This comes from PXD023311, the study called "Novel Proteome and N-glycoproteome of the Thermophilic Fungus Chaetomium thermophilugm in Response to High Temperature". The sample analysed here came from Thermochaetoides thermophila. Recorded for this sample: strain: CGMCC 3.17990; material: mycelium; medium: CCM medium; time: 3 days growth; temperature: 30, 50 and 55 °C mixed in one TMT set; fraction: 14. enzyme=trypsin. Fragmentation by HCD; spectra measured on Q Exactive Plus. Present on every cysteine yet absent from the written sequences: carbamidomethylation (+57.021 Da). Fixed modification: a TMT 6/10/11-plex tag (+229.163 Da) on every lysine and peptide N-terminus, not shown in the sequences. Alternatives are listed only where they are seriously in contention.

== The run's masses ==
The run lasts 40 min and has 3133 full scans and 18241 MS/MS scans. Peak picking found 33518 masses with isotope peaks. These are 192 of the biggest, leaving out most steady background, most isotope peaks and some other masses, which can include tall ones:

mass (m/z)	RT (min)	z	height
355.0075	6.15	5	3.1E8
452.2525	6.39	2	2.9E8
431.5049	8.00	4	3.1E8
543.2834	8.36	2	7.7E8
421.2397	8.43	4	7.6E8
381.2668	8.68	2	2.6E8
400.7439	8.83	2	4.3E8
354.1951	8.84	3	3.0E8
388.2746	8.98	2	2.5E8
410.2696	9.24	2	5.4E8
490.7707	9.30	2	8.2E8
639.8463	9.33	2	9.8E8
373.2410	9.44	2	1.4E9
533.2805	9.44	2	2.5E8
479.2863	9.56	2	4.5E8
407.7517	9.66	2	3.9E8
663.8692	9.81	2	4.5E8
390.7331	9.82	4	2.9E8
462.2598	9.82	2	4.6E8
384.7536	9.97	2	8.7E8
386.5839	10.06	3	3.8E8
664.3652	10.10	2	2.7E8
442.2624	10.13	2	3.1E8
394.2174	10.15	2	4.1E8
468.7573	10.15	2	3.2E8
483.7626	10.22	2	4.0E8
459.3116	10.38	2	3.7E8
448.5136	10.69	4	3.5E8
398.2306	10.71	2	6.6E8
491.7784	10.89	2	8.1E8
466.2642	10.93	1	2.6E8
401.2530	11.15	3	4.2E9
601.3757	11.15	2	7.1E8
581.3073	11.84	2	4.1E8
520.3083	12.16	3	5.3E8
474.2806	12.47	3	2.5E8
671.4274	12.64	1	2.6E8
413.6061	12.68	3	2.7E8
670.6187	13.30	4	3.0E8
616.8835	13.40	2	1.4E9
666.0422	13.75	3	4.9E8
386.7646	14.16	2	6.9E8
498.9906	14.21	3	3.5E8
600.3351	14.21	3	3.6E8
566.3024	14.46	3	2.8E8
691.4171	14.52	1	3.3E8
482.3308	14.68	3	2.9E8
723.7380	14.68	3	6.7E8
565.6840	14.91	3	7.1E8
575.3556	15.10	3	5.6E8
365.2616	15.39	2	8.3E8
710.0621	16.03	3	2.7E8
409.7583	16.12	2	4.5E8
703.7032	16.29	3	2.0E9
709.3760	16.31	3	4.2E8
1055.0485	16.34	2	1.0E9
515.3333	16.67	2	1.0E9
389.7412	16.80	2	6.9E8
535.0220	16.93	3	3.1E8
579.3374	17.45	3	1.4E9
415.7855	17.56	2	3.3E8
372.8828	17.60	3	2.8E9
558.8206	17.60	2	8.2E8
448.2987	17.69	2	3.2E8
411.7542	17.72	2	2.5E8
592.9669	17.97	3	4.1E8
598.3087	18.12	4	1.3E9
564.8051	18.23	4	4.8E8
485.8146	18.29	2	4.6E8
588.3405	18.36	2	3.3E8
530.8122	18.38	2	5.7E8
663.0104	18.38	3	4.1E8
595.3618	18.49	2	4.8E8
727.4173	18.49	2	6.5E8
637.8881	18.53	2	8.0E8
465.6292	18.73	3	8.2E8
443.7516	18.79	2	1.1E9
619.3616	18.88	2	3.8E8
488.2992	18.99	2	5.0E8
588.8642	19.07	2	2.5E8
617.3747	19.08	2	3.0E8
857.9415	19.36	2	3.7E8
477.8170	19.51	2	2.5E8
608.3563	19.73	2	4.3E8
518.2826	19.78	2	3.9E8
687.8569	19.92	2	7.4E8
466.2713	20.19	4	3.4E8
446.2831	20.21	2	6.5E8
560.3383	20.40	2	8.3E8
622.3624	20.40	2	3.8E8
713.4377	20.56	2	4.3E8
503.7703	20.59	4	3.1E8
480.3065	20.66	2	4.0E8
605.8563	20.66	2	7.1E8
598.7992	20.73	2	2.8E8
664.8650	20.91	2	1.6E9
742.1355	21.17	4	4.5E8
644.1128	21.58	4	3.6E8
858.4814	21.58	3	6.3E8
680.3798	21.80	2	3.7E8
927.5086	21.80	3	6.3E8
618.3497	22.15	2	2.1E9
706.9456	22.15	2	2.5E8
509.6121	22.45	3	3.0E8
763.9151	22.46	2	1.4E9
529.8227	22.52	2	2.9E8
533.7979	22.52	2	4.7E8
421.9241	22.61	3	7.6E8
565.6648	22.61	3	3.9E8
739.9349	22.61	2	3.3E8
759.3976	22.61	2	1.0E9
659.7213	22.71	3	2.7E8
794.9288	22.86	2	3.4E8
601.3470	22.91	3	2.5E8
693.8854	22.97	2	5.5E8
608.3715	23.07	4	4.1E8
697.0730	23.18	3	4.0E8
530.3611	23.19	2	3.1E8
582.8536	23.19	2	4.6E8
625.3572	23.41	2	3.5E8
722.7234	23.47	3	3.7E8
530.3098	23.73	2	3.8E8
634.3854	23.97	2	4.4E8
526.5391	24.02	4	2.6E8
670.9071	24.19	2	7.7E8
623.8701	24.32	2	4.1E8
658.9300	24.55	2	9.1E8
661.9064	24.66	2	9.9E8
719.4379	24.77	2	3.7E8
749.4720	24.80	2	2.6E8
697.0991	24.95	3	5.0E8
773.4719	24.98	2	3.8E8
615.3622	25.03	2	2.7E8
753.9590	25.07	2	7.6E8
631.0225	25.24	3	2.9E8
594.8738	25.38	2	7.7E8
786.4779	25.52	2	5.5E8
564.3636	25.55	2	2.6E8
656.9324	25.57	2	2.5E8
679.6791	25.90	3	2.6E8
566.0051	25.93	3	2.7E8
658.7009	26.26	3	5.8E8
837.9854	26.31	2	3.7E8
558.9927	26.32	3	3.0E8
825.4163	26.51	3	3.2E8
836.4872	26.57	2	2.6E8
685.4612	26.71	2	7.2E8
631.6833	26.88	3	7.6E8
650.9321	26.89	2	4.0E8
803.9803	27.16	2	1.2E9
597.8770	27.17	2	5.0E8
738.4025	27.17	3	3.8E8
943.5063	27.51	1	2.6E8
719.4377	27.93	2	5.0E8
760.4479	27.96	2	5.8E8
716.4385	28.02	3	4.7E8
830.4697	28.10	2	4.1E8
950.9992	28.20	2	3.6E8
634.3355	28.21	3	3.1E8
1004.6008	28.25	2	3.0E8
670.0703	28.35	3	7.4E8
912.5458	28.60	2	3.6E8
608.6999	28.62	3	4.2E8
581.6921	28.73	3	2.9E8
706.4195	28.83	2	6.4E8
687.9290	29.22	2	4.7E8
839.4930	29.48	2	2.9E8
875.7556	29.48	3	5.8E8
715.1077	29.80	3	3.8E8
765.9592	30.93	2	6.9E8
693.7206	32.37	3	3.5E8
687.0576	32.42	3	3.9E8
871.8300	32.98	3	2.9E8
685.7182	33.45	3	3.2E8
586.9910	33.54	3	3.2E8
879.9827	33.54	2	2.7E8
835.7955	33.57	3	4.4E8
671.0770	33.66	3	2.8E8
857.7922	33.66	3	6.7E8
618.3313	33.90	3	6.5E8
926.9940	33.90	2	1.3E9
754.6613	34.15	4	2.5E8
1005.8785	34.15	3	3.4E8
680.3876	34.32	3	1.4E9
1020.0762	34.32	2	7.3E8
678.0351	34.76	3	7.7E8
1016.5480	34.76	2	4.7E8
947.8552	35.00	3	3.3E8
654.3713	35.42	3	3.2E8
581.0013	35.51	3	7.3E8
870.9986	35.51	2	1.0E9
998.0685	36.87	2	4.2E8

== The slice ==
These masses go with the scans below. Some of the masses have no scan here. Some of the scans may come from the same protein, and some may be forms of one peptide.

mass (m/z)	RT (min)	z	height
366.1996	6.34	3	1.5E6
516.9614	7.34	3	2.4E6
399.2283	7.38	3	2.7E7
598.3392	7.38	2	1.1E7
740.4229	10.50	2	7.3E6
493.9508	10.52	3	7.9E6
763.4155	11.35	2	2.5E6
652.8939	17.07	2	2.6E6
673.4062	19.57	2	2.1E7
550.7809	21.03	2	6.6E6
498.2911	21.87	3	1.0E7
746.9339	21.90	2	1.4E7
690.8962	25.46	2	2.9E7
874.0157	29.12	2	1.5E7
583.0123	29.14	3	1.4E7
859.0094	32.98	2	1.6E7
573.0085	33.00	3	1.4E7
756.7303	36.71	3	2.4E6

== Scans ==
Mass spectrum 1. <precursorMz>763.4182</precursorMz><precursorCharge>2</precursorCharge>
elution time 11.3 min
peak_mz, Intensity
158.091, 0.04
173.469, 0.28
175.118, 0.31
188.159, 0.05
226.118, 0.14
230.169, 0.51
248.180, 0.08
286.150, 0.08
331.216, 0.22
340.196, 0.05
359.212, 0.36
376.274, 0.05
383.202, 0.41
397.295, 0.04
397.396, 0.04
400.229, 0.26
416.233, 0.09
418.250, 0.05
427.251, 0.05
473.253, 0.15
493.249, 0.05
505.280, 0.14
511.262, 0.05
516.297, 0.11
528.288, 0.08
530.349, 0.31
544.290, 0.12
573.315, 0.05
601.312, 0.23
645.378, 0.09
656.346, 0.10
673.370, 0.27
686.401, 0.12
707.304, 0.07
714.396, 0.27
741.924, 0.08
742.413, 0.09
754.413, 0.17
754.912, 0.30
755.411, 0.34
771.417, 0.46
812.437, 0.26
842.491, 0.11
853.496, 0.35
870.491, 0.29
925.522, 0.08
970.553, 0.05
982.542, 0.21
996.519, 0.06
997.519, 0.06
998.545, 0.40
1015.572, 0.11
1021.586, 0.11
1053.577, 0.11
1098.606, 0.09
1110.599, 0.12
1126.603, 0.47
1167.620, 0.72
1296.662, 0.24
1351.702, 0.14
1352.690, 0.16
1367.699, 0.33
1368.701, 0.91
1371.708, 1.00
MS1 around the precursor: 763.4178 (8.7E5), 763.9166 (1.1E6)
Match: EGGAGIGVQQPQR, very strong, 99%
From: Nudix hydrolase domain-containing protein (CTHT_0071040, G0SFJ3, Chaetomium thermophilum)
Identified fragments: 1167.620 y12; 230.169 whole tag; 1126.603 b10; 771.417 b7; 383.202 y3-17; 998.545 b9; 359.212 b1; 755.411 y6; 175.118 y1; 754.912 precursor-18^2+ isotope; 870.491 b8; 714.396 b6; 812.437 y7; 400.229 y3; 601.312 b5; 331.216 a1; 982.542 y9; 754.413 precursor-18^2+; 473.253 b3; 226.118 internal QP; 1351.702 b12; 1110.599 y11; 544.290 b4; 686.401 a6; 516.297 a4; 1053.577 y10; 842.491 a8; 656.346 y5; 416.233 b2; 1098.606 a10; 528.288 y4; 286.150 y2-17; 925.522 y8; 970.553 a9; 511.262 y4-17; 573.315 a5; 158.091 y1-17
Likely also present: STSPAPPEPGK/2 at m/z 763.44, with 376.274 y1; 418.250 b2; 505.280 b3; 530.349 y3; 673.370 b5; 853.496 y6; 996.519 b8; 1021.586 y8

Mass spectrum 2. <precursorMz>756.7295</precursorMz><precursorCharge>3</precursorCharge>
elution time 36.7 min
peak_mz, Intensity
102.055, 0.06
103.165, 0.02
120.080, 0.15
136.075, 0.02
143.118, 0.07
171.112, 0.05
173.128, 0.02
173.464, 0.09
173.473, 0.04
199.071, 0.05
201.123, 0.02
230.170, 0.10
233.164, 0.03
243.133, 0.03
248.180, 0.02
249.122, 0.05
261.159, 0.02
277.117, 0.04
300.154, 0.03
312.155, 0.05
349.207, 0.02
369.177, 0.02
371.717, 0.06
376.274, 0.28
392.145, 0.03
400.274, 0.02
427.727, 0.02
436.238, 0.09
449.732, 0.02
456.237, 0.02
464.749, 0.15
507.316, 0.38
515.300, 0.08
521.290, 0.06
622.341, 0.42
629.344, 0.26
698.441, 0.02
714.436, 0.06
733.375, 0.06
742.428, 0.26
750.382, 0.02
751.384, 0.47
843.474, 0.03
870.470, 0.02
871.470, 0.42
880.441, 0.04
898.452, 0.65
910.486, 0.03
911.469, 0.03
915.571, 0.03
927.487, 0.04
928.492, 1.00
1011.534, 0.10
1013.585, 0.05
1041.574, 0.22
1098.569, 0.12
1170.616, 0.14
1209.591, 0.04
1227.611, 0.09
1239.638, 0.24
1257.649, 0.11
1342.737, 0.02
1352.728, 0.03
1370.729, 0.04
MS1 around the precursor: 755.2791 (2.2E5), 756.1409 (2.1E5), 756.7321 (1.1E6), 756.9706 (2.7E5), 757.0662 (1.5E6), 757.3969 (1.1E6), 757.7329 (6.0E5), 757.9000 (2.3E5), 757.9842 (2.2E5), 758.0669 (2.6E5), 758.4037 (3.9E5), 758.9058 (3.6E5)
Match: GLDNLEGIESLFEDMK, very strong, 99%
From: Enoyl reductase (ER) domain-containing protein (CTHT_0039050, G0S3V8, Chaetomium thermophilum)
Identified fragments: 928.492 b7; 898.452 y5; 751.384 y4; 622.341 y3; 871.470 b6; 507.316 y2; 376.274 y1; 742.428 b5; 629.344 b4; 1239.638 b10-18; 1041.574 b8; 120.080 F immonium; 1170.616 b9; 1098.569 y7; 1257.649 b10; 1011.534 y6; 230.170 whole tag; 1227.611 y8; 515.300 b3; 143.118 internal GI-28; 102.055 E immonium; 733.375 y4-18; 714.436 a5; 1013.585 a8; 171.112 internal GI; 249.122 internal FE-28; 277.117 internal FE; 1209.591 y8-18; 1370.729 b11; 880.441 y5-18; 843.474 a6; 300.154 internal LEG; 243.133 internal LE; 233.164 internal LF-28; 911.469 b7-17; 910.486 b7-18; 1352.728 b11-18; 392.145 internal FED; 261.159 internal LF; 201.123 internal SL; 173.128 internal SL-28; 1342.737 a11; 449.732 y5^2+; 400.274 b2

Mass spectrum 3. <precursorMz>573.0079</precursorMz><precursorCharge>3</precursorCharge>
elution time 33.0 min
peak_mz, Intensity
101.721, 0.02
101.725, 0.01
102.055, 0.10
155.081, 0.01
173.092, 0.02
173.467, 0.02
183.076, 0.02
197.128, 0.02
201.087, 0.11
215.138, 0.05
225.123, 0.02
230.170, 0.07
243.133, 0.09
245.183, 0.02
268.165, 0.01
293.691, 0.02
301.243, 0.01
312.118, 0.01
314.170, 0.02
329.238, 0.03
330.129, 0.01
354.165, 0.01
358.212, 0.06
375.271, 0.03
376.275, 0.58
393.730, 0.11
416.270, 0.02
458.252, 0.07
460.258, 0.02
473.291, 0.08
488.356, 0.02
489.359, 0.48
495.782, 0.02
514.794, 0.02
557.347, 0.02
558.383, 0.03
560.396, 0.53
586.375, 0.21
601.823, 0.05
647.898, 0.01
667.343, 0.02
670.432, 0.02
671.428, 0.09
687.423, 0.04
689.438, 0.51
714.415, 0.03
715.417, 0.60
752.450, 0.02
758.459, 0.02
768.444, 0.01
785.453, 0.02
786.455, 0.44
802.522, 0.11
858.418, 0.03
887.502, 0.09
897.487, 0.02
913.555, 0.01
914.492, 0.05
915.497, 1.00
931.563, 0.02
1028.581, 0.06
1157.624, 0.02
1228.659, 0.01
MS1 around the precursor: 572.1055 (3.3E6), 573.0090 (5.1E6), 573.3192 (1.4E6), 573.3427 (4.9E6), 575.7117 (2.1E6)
Match: VSGLEAEIEALK, very strong, 99%
From: Uncharacterized protein (CTHT_0043130, G0SAQ6, Chaetomium thermophilum)
Identified fragments: 915.497 b7; 715.417 b5; 376.275 y1; 560.396 y3; 689.438 y4; 489.359 y2; 786.455 b6; 586.375 b4; 201.087 internal EA; 802.522 y5; 102.055 E immonium; 887.502 a7; 671.428 y4-18; 243.133 internal LE; 473.291 b3; 230.170 whole tag; 1028.581 b8; 215.138 internal LE-28; 687.423 a5; 329.238 b1; 558.383 a4; 314.170 internal LEA; 897.487 b7-18; 173.092 internal EA-28; 183.076 internal EA-18; 758.459 a6; 1157.624 b9; 931.563 y6; 245.183 y2^2+; 416.270 b2; 225.123 internal LE-18; 1228.659 b10; 330.129 internal EAE; 913.555 y6-18; 312.118 internal EAE-18; 301.243 a1; 768.444 b6-18

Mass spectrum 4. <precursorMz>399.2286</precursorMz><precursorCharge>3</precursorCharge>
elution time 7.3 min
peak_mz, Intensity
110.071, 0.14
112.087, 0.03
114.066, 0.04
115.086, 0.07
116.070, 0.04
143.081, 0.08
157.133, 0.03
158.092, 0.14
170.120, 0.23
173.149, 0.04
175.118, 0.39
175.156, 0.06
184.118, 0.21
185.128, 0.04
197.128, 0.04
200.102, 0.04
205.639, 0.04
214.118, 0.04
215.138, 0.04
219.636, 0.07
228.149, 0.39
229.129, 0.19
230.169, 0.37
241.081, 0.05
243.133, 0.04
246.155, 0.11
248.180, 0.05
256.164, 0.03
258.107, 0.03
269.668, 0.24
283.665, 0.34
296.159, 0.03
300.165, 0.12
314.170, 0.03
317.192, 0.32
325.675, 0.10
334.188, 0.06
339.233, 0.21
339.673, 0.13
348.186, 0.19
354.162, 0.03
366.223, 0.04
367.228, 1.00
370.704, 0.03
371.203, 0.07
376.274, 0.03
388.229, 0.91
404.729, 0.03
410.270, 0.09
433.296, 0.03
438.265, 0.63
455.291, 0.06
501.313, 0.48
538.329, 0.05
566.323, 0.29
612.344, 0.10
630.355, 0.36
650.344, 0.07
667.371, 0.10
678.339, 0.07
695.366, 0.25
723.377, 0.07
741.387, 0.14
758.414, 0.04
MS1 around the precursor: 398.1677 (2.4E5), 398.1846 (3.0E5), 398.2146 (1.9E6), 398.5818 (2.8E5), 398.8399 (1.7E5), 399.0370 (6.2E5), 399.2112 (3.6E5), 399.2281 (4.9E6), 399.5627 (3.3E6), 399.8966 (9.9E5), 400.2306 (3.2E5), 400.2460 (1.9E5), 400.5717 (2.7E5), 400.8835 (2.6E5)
Match: HAQELAAAR, very strong, 99%
From: Uncharacterized protein (CTHT_0043130, G0SAQ6, Chaetomium thermophilum)
Identified fragments: 367.228 b1; 388.229 y4; 438.265 b2; 501.313 y5; 175.118 y1; 230.169 whole tag; 630.355 y6; 283.665 b3^2+; 317.192 y3; 566.323 b3; 695.366 b4; 339.233 a1; 184.118 b1^2+; 229.129 y2-17; 348.186 b4^2+; 158.092 y1-17; 110.071 H immonium; 741.387 y7-17; 339.673 b4-17^2+; 300.165 y3-17; 246.155 y2; 612.344 y6-18; 667.371 a4; 410.270 a2; 143.081 internal AA; 371.203 y4-17; 678.339 b4-17; 219.636 b2^2+; 115.086 internal AA-28; 538.329 a3; 185.128 internal LA; 214.118 internal AAA; 200.102 internal AQ; 758.414 y7; 243.133 internal EL; 215.138 internal EL-28; 256.164 internal LAA; 314.170 internal ELA; 258.107 internal QE; 112.087 R-17 immonium; 404.729 b5^2+; 296.159 internal ELA-18; 157.133 internal LA-28; 370.704 y7-18^2+

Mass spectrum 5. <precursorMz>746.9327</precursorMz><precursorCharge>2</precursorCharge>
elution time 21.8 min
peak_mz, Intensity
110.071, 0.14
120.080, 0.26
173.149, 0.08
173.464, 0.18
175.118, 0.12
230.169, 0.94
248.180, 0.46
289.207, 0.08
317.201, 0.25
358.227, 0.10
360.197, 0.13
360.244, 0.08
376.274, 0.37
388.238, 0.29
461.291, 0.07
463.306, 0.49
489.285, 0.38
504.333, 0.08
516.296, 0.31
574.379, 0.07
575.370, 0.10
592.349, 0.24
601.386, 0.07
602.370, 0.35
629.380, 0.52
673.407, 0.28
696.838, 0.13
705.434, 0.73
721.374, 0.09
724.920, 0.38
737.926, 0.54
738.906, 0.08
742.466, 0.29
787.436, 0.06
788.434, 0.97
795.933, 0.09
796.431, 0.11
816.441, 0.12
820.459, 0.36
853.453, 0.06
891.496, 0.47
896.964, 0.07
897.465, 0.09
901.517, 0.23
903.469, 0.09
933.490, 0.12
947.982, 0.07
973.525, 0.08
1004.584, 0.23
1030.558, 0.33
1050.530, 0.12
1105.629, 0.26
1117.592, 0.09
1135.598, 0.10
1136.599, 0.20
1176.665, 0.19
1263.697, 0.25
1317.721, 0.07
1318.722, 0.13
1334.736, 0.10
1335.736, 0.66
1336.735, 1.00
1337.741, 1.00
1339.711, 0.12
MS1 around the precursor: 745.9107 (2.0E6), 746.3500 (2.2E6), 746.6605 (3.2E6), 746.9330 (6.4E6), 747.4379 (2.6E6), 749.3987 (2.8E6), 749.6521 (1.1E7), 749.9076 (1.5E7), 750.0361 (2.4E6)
Match: SATLADLESK, very strong, 99%
From: Uncharacterized protein (CTHT_0043130, G0SAQ6, Chaetomium thermophilum)
Identified fragments: 788.434 b6; 230.169 whole tag; 705.434 y4; 737.926 precursor-18^2+; 463.306 y2; 891.496 y6; 489.285 b3; 376.274 y1; 820.459 y5; 602.370 b4; 1030.558 b8; 388.238 b2; 673.407 b5; 1105.629 y8; 317.201 b1; 592.349 y3; 1004.584 y7; 901.517 b7; 1176.665 y9; 1117.592 b9; 360.244 a2; 289.207 a1; 574.379 a4; 461.291 a3

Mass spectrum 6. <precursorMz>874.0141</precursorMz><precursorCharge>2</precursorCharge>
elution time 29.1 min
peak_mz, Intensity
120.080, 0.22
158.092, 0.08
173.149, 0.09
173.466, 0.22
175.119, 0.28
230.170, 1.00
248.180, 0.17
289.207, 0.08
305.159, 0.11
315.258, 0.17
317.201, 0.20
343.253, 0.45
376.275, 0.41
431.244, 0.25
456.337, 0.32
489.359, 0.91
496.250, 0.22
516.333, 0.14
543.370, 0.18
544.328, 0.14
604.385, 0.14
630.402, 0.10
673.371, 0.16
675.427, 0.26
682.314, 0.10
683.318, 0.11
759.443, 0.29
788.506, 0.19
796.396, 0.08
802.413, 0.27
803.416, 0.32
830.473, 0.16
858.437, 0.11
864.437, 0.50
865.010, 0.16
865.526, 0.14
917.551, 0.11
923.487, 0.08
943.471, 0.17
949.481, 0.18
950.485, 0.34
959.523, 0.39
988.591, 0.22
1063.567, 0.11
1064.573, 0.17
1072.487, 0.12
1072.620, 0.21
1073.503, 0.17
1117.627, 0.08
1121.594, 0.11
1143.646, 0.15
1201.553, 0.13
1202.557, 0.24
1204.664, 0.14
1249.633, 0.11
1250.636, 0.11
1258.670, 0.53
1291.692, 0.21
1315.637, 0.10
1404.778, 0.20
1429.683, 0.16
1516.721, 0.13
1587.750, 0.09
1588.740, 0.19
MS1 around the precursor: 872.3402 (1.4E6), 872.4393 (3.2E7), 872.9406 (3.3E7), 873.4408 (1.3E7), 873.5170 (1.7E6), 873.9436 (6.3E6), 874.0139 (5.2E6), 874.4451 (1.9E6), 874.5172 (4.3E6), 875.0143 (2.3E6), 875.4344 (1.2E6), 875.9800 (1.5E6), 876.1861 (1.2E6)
Match: LLSSEAEIADLK, very strong, 99%
From: Uncharacterized protein (CTHT_0043130, G0SAQ6, Chaetomium thermophilum)
Identified fragments: 230.170 whole tag; 489.359 y2; 1258.670 b10; 343.253 b1; 376.275 y1; 959.523 b7; 456.337 b2; 759.443 b5; 675.427 y4; 988.591 y7; 1291.692 y10; 1404.778 y11; 788.506 y5; 543.370 b3; 315.258 a1; 830.473 b6; 865.010 precursor-18^2+; 1143.646 b9; 604.385 y3; 1204.664 y9; 917.551 y6; 630.402 b4; 1117.627 y8
Likely also present: SNIEEFIGESSFR/2 at m/z 872.44, with 175.119 y1; 431.244 b2; 496.250 y4; 544.328 b3; 673.371 b4; 682.314 y6; 802.413 b5; 949.481 b6

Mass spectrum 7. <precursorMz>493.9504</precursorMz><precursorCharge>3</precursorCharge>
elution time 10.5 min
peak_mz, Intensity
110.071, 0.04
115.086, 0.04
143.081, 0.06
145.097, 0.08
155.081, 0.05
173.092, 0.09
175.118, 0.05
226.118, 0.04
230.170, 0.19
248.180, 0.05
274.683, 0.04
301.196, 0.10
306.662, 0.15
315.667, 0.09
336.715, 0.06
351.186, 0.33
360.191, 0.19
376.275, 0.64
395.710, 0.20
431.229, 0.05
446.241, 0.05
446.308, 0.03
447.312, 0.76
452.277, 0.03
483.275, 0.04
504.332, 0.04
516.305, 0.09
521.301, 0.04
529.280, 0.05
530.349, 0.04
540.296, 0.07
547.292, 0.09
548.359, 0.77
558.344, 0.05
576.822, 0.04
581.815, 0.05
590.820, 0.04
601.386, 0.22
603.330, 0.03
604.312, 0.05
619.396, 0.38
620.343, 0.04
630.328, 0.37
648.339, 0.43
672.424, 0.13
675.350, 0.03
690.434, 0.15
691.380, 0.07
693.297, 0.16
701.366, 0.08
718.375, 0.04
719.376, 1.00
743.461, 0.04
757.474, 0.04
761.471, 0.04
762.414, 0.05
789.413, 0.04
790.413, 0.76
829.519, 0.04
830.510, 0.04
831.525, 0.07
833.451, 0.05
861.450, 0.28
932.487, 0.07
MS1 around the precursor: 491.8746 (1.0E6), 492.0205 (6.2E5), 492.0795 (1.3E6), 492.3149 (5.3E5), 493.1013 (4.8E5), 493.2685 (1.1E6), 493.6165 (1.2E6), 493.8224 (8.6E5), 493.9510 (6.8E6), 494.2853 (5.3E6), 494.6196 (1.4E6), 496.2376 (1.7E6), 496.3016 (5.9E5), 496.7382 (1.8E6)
Match: SETTAAAATAK, very strong, 99%
From: Uncharacterized protein (CTHT_0043130, G0SAQ6, Chaetomium thermophilum)
Identified fragments: 719.376 b5; 548.359 y3; 447.312 y2; 790.413 b6; 376.275 y1; 648.339 b4; 619.396 y4; 630.328 b4-18; 861.450 b7; 601.386 y4-18; 230.170 whole tag; 690.434 y5; 672.424 y5-18; 301.196 y4-18^2+; 547.292 b3; 173.092 internal TA; 701.366 b5-18; 145.097 internal TA-28; 691.380 a5; 932.487 b8; 143.081 internal AA; 336.715 y5-18^2+; 833.451 a7; 529.280 b3-18; 446.241 b2; 155.081 internal TA-18; 762.414 a6; 743.461 y6-18; 620.343 a4; 530.349 y3-18; 115.086 internal AA-28; 761.471 y6; 274.683 y3^2+

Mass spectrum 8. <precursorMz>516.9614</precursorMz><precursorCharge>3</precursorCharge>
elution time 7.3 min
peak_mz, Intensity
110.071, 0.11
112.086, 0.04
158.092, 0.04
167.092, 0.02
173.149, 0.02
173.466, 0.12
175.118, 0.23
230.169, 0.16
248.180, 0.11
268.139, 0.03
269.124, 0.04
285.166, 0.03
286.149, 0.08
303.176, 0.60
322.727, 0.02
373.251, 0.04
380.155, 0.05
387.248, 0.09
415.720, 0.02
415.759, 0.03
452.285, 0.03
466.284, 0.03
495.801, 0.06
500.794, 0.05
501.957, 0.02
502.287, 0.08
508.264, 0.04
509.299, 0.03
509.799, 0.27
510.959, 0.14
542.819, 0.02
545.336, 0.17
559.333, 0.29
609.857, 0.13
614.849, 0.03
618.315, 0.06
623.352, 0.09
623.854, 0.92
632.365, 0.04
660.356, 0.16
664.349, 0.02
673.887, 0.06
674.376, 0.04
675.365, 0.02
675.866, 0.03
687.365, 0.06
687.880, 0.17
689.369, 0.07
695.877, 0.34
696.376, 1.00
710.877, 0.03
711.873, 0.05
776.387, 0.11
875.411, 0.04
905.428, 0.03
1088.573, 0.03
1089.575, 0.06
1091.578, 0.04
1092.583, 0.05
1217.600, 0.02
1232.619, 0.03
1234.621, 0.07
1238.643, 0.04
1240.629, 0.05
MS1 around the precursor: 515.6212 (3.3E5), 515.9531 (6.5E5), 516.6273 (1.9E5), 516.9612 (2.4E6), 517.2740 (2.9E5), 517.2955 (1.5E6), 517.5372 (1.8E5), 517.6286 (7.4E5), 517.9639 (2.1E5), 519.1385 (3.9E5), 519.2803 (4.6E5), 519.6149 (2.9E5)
Match: GKEGTSVEQR, very strong, 99%
From: Nudix hydrolase domain-containing protein (CTHT_0071040, G0SFJ3, Chaetomium thermophilum)
Identified fragments: 623.854 b8^2+; 303.176 y2; 559.333 b7^2+; 509.799 b6^2+; 175.118 y1; 687.880 b9^2+; 230.169 whole tag; 510.959 precursor-18^3+; 776.387 y7; 387.248 b3^2+; 286.149 y2-17; 618.315 y5; 500.794 b6-18^2+; 158.092 y1-17; 112.086 R-17 immonium; 415.759 b4^2+; 285.166 y2-18; 466.284 b5^2+; 905.428 y8; 614.849 b8-18^2+; 322.727 b2^2+

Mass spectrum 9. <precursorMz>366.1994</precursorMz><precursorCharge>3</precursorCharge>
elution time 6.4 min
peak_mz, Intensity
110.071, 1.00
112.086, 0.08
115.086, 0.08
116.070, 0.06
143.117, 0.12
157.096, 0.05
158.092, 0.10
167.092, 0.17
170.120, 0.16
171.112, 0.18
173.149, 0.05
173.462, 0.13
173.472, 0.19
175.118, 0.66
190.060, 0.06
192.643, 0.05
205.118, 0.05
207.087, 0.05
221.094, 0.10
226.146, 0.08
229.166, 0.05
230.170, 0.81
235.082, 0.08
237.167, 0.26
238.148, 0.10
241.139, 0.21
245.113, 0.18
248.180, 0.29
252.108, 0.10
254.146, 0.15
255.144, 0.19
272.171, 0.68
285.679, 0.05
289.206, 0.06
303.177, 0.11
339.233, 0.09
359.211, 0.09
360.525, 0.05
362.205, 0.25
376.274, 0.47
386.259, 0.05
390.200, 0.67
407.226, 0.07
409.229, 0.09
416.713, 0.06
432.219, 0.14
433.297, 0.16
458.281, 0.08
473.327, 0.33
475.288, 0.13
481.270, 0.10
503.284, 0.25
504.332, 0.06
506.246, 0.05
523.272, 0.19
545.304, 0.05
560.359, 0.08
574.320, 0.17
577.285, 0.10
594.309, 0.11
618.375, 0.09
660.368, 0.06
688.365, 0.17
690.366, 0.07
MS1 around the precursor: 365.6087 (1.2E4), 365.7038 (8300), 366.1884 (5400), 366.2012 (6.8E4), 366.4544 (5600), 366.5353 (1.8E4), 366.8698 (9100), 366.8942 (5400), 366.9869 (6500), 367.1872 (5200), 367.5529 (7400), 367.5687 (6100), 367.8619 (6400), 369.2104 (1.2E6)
Match: CIANHPR, very strong, 99%
From: F-box domain-containing protein (CTHT_0038990, G0S3V2, Chaetomium thermophilum)
Identified fragments: 110.071 H immonium; 230.170 whole tag; 272.171 y2; 390.200 b1; 175.118 y1; 362.205 a1; 503.284 b2; 523.272 y4; 255.144 y2-17; 574.320 b3; 688.365 b4; 475.288 a2; 594.309 y5; 158.092 y1-17; 252.108 internal NH; 577.285 y5-17; 409.229 y3; 112.086 R-17 immonium; 690.366 y6-17; 660.368 a4; 205.118 y3^2+; 360.525 precursor-17^3+; 506.246 y4-17

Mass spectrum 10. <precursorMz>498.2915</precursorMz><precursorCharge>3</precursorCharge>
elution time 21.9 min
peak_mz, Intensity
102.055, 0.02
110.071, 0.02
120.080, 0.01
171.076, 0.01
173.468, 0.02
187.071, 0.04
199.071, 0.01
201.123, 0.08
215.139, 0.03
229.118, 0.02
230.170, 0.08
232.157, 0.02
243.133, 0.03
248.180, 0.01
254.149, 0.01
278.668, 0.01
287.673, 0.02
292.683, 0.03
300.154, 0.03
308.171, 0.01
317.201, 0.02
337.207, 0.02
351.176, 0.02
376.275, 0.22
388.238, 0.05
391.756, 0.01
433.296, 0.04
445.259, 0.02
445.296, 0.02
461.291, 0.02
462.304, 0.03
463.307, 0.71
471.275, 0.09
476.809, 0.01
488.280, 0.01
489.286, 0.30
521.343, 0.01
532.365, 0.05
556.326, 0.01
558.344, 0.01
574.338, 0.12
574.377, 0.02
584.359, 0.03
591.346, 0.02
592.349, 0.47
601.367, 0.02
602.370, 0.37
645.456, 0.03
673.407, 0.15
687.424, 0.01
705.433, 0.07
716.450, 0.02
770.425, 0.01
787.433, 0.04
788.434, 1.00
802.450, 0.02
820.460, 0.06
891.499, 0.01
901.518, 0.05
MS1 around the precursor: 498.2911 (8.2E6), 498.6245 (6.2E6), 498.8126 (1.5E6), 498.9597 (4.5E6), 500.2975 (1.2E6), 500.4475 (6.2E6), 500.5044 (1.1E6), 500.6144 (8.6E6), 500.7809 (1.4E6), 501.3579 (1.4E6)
The same neutral mass as scan 5, in a different charge state and at about the same time. Recurring here: that scan's b6, b7, y1, y2, y3, y4, y5 and y6.
Match: SATLADLESK, very strong, 99%
From: Uncharacterized protein (CTHT_0043130, G0SAQ6, Chaetomium thermophilum)
Identified fragments: 788.434 b6; 463.307 y2; 592.349 y3; 602.370 b4; 489.286 b3; 376.275 y1; 673.407 b5; 574.338 y3-18; 471.275 b3-18; 230.170 whole tag; 201.123 internal DL-28; 705.433 y4; 820.460 y5; 388.238 b2; 901.518 b7; 187.071 internal AD; 243.133 internal LE; 584.359 b4-18; 215.139 internal TL; 300.154 internal LAD; 574.377 a4; 232.157 y2^2+; 317.201 b1; 102.055 E immonium; 229.118 internal DL; 445.296 y2-18; 802.450 y5-18; 461.291 a3; 287.673 y3-18^2+; 687.424 y4-18; 770.425 b6-18; 891.499 y6

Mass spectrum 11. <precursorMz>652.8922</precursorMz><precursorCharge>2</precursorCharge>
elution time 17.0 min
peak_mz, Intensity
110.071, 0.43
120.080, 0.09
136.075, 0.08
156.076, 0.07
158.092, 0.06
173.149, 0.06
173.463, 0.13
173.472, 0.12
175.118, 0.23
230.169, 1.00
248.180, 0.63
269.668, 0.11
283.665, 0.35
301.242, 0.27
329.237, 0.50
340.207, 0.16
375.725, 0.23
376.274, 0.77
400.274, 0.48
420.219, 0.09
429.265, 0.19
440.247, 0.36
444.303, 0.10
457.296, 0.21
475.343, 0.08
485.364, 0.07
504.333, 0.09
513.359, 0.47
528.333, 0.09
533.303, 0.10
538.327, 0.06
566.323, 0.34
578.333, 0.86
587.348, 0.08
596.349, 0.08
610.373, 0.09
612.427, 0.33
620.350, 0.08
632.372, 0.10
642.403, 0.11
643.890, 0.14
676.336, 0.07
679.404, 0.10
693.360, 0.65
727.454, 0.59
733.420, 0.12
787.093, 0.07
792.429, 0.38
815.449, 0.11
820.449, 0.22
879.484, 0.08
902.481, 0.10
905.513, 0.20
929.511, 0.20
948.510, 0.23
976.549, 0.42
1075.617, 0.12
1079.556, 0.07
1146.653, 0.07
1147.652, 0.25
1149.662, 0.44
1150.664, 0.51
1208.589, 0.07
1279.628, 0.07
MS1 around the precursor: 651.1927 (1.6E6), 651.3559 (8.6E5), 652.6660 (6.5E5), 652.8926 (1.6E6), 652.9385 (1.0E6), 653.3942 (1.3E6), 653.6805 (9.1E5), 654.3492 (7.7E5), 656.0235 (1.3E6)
Match: VAIVN(deam)SDK, very strong, 99%
From: Translation initiation factor RLI1 (RLI1, G0SEV9, Chaetomium thermophilum)
Identified fragments: 230.169 whole tag; 578.333 y3; 376.274 y1; 693.360 y4; 727.454 b5; 329.237 b1; 400.274 b2; 513.359 b3; 976.549 y7; 792.429 y5; 612.427 b4; 301.242 a1; 929.511 b7; 905.513 y6; 643.890 precursor-18^2+; 485.364 a3; 676.336 y4-17

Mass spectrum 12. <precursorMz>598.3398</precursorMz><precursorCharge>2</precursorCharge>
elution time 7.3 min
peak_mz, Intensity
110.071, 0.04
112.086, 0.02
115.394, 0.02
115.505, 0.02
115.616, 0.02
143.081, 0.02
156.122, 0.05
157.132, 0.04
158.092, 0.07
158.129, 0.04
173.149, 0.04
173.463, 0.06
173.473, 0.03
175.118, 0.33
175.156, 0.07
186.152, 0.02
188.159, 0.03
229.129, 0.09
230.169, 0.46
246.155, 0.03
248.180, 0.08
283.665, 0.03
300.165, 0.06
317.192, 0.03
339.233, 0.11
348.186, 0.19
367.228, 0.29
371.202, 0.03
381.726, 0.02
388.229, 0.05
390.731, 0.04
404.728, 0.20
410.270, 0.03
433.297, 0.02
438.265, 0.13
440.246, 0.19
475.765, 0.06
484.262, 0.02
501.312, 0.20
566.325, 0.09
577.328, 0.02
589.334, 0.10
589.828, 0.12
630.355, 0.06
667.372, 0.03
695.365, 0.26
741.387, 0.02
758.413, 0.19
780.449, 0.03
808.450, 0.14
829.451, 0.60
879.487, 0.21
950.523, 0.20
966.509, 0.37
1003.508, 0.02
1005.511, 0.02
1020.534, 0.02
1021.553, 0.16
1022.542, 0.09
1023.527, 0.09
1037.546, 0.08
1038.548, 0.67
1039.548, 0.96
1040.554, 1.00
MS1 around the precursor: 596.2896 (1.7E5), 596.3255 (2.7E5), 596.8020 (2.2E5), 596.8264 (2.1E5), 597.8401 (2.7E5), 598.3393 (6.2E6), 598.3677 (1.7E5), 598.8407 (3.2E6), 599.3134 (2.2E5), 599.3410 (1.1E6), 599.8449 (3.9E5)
Same neutral mass as scan 4, at another charge and at about the same time. Shared peaks include scan 4's b5^2+, y1, y2, y3, y4, y5, y6 and y7.
Match: HAQELAAAR, very strong, 99%
From: Uncharacterized protein (CTHT_0043130, G0SAQ6, Chaetomium thermophilum)
Identified fragments: 829.451 y8; 230.169 whole tag; 175.118 y1; 367.228 b1; 695.365 b4; 879.487 b6; 950.523 b7; 501.312 y5; 404.728 b5^2+; 348.186 b4^2+; 440.246 b6^2+; 758.413 y7; 1021.553 b8; 808.450 b5; 438.265 b2; 589.828 precursor-17^2+; 339.233 a1; 589.334 precursor-18^2+; 229.129 y2-17; 566.325 b3; 158.092 y1-17; 630.355 y6; 475.765 b7^2+; 300.165 y3-17; 388.229 y4; 110.071 H immonium; 371.202 y4-17; 317.192 y3; 410.270 a2; 667.372 a4; 246.155 y2; 780.449 a5; 741.387 y7-17; 143.081 internal AA; 112.086 R-17 immonium

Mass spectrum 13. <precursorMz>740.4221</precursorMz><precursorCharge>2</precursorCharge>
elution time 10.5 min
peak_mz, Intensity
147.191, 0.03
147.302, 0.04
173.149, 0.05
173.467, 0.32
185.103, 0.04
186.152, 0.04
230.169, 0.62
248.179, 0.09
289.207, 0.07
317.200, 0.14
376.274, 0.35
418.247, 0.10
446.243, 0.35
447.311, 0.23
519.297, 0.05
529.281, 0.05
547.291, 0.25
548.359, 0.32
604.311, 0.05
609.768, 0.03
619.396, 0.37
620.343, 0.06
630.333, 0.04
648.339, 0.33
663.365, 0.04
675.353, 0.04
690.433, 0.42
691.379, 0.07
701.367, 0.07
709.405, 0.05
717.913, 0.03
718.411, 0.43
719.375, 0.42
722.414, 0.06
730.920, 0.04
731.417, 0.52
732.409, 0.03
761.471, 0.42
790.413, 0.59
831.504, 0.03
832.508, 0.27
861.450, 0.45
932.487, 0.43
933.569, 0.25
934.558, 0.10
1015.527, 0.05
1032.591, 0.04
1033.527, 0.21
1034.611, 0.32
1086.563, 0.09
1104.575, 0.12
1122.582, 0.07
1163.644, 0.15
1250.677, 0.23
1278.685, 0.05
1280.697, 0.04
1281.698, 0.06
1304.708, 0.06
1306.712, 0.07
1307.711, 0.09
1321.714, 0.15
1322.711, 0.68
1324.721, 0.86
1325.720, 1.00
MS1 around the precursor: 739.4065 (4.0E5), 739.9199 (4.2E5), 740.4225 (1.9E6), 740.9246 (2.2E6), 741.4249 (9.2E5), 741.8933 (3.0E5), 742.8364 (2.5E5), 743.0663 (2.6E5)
The same neutral mass as scan 7, at another charge and at about the same time. Recurring here: that scan's b7, b8, y1, y2, y3, y4, y5 and y6.
Match: SETTAAAATAK, very strong, 99%
From: Uncharacterized protein (CTHT_0043130, G0SAQ6, Chaetomium thermophilum)
Identified fragments: 230.169 whole tag; 790.413 b6; 731.417 precursor-18^2+; 861.450 b7; 932.487 b8; 761.471 y6; 690.433 y5; 719.375 b5; 619.396 y4; 376.274 y1; 446.243 b2; 648.339 b4; 1034.611 y9; 548.359 y3; 832.508 y7; 547.291 b3; 447.311 y2; 1033.527 b9; 1163.644 y10; 317.200 b1; 1104.575 b10; 418.247 a2; 1086.563 b10-18; 289.207 a1; 691.379 a5; 701.367 b5-18; 620.343 a4; 519.297 a3; 529.281 b3-18; 1015.527 b9-18; 630.333 b4-18

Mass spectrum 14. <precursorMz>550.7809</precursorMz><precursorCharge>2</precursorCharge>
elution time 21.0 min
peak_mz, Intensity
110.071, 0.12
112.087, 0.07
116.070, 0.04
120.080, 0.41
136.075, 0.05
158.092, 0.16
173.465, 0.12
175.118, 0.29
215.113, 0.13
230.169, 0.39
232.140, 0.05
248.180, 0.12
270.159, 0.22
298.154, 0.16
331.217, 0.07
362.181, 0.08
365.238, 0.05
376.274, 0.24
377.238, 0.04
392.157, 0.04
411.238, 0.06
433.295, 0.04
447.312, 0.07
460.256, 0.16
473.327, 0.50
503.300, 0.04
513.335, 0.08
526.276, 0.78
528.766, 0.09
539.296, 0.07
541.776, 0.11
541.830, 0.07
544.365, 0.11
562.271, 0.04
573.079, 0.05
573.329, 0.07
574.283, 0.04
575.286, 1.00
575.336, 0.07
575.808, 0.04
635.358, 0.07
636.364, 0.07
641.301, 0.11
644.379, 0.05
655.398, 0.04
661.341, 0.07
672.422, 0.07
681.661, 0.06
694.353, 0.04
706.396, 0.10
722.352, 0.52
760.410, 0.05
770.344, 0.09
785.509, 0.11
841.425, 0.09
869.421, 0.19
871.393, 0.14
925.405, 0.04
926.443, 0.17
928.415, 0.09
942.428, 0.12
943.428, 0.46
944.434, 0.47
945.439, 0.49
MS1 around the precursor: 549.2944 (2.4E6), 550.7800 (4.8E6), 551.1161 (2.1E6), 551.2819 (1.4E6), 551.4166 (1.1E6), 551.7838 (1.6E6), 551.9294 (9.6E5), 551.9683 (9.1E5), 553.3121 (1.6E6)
Match: TEDFFGR, very strong, 99%
From: Membrane-spanning ATPase-like protein (CTHT_0034230, G0S654, Chaetomium thermophilum)
Identified fragments: 575.286 b3; 526.276 y4; 722.352 b4; 120.080 F immonium; 230.169 whole tag; 175.118 y1; 869.421 b5; 926.443 b6; 460.256 b2; 158.092 y1-17; 215.113 y2-17; 541.776 precursor-18^2+; 641.301 y5; 841.425 a5; 770.344 y6; 362.181 y3-17; 331.217 b1; 112.087 R-17 immonium; 232.140 y2

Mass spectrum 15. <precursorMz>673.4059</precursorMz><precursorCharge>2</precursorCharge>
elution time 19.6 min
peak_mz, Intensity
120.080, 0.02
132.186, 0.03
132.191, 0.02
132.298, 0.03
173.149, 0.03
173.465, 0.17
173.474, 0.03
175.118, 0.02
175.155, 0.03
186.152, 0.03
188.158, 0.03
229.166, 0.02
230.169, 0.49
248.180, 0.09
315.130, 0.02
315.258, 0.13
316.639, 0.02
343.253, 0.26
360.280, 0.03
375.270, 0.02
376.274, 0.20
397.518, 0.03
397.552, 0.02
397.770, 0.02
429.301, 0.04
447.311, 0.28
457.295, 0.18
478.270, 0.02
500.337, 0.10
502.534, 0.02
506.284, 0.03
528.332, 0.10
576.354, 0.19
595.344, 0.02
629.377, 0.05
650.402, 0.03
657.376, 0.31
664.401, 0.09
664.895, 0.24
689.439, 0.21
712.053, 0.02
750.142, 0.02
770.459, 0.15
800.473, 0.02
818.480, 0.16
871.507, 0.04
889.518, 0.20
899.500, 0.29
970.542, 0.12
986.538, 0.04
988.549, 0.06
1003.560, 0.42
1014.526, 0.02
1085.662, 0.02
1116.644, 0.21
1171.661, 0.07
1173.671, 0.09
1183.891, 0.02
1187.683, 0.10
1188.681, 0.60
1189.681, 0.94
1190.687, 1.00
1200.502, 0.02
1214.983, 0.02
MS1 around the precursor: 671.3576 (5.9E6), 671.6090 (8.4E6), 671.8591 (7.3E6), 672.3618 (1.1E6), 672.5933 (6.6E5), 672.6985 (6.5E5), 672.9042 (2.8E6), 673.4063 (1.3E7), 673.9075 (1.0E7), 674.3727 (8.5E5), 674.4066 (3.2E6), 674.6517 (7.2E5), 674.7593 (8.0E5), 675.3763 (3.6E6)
Match: LNAELEAK, very strong, 99%
From: Uncharacterized protein (CTHT_0043130, G0SAQ6, Chaetomium thermophilum)
Identified fragments: 230.169 whole tag; 1003.560 y7; 657.376 b4; 899.500 b6; 447.311 y2; 343.253 b1; 664.895 precursor-17^2+; 689.439 y4; 376.274 y1; 889.518 y6; 576.354 y3; 457.295 b2; 818.480 y5; 770.459 b5; 315.258 a1; 970.542 b7; 528.332 b3; 500.337 a3; 664.401 precursor-18^2+; 629.377 a4; 429.301 a2; 986.538 y7-17; 871.507 y6-18; 800.473 y5-18; 315.130 internal NAE

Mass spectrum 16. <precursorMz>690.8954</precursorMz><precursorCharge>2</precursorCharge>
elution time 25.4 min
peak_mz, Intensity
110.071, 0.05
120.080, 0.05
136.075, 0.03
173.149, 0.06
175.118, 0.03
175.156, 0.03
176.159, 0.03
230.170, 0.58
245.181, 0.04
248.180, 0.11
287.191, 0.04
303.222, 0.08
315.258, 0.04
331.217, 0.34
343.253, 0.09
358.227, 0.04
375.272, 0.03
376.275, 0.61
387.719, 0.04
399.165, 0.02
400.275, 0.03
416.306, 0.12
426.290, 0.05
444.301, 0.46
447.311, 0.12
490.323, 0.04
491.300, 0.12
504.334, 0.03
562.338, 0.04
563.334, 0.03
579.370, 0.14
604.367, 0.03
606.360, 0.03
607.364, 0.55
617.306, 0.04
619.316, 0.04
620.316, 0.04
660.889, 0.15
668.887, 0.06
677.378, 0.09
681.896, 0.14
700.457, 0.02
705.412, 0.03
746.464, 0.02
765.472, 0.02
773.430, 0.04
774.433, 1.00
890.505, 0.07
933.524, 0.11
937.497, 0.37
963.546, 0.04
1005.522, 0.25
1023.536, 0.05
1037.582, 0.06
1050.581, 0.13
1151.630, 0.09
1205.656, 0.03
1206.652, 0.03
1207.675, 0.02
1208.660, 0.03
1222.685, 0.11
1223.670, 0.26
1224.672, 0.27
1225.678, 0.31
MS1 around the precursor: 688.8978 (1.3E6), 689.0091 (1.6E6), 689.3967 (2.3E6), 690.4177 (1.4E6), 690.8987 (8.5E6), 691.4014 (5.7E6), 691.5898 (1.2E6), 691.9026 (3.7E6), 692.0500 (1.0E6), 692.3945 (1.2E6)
Match: TIYPWDK, very strong, 99%
From: 2-oxoisovalerate dehydrogenase subunit beta, mitochondrial (CTHT_0041430, P9WF02, Chaetomium thermophilum)
Identified fragments: 774.433 y4; 376.275 y1; 230.170 whole tag; 607.364 b3; 444.301 b2; 937.497 y5; 331.217 b1; 1005.522 b6; 579.370 a3; 681.896 precursor-18^2+; 1050.581 y6; 416.306 a2; 491.300 y2; 677.378 y3; 303.222 a1; 426.290 b2-18; 387.719 y4^2+; 136.075 Y immonium; 399.165 internal PWD

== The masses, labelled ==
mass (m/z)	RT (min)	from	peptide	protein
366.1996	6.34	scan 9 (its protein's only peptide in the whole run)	CIANHPR	F-box domain-containing protein (G0S3V2) (rests on one peptide)
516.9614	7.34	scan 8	GKEGTSVEQR	Nudix hydrolase domain-containing protein (G0SFJ3)
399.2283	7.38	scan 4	HAQELAAAR	Uncharacterized protein (G0SAQ6)
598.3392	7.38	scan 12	HAQELAAAR	Uncharacterized protein (G0SAQ6)
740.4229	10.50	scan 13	SETTAAAATAK	Uncharacterized protein (G0SAQ6)
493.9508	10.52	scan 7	SETTAAAATAK	Uncharacterized protein (G0SAQ6)
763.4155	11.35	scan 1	EGGAGIGVQQPQR	Nudix hydrolase domain-containing protein (G0SFJ3)
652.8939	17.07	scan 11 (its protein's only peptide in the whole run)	VAIVN(deam)SDK	RLI1 (rests on one peptide)
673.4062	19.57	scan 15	LNAELEAK	Uncharacterized protein (G0SAQ6)
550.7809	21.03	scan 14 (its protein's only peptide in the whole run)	TEDFFGR	Membrane-spanning ATPase-like protein (G0S654) (rests on one peptide)
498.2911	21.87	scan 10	SATLADLESK	Uncharacterized protein (G0SAQ6)
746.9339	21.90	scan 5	SATLADLESK	Uncharacterized protein (G0SAQ6)
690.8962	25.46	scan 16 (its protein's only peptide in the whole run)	TIYPWDK	CTHT_0041430 (rests on one peptide)
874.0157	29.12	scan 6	LLSSEAEIADLK	Uncharacterized protein (G0SAQ6)
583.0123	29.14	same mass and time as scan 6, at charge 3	LLSSEAEIADLK	Uncharacterized protein (G0SAQ6)
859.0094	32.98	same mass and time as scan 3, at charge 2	VSGLEAEIEALK	Uncharacterized protein (G0SAQ6)
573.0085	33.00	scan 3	VSGLEAEIEALK	Uncharacterized protein (G0SAQ6)
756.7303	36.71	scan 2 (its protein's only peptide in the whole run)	GLDNLEGIESLFEDMK	Enoyl reductase (ER) domain-containing protein (G0S3V8) (rests on one peptide)

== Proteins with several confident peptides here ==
- Scans 1 and 8: 2 peptides of Nudix hydrolase domain-containing protein (CTHT_0071040, G0SFJ3, Chaetomium thermophilum). These scans cover residues 903-912 and 929-941 of its 1180 residues.
- Scans 3, 4, 5, 6, 7, 10, 12, 13 and 15: 6 peptides of Uncharacterized protein (CTHT_0043130, G0SAQ6, Chaetomium thermophilum). These scans cover residues 141-151, 379-390, 572-583, 604-613, 810-818 and 857-864 of its 1294 residues.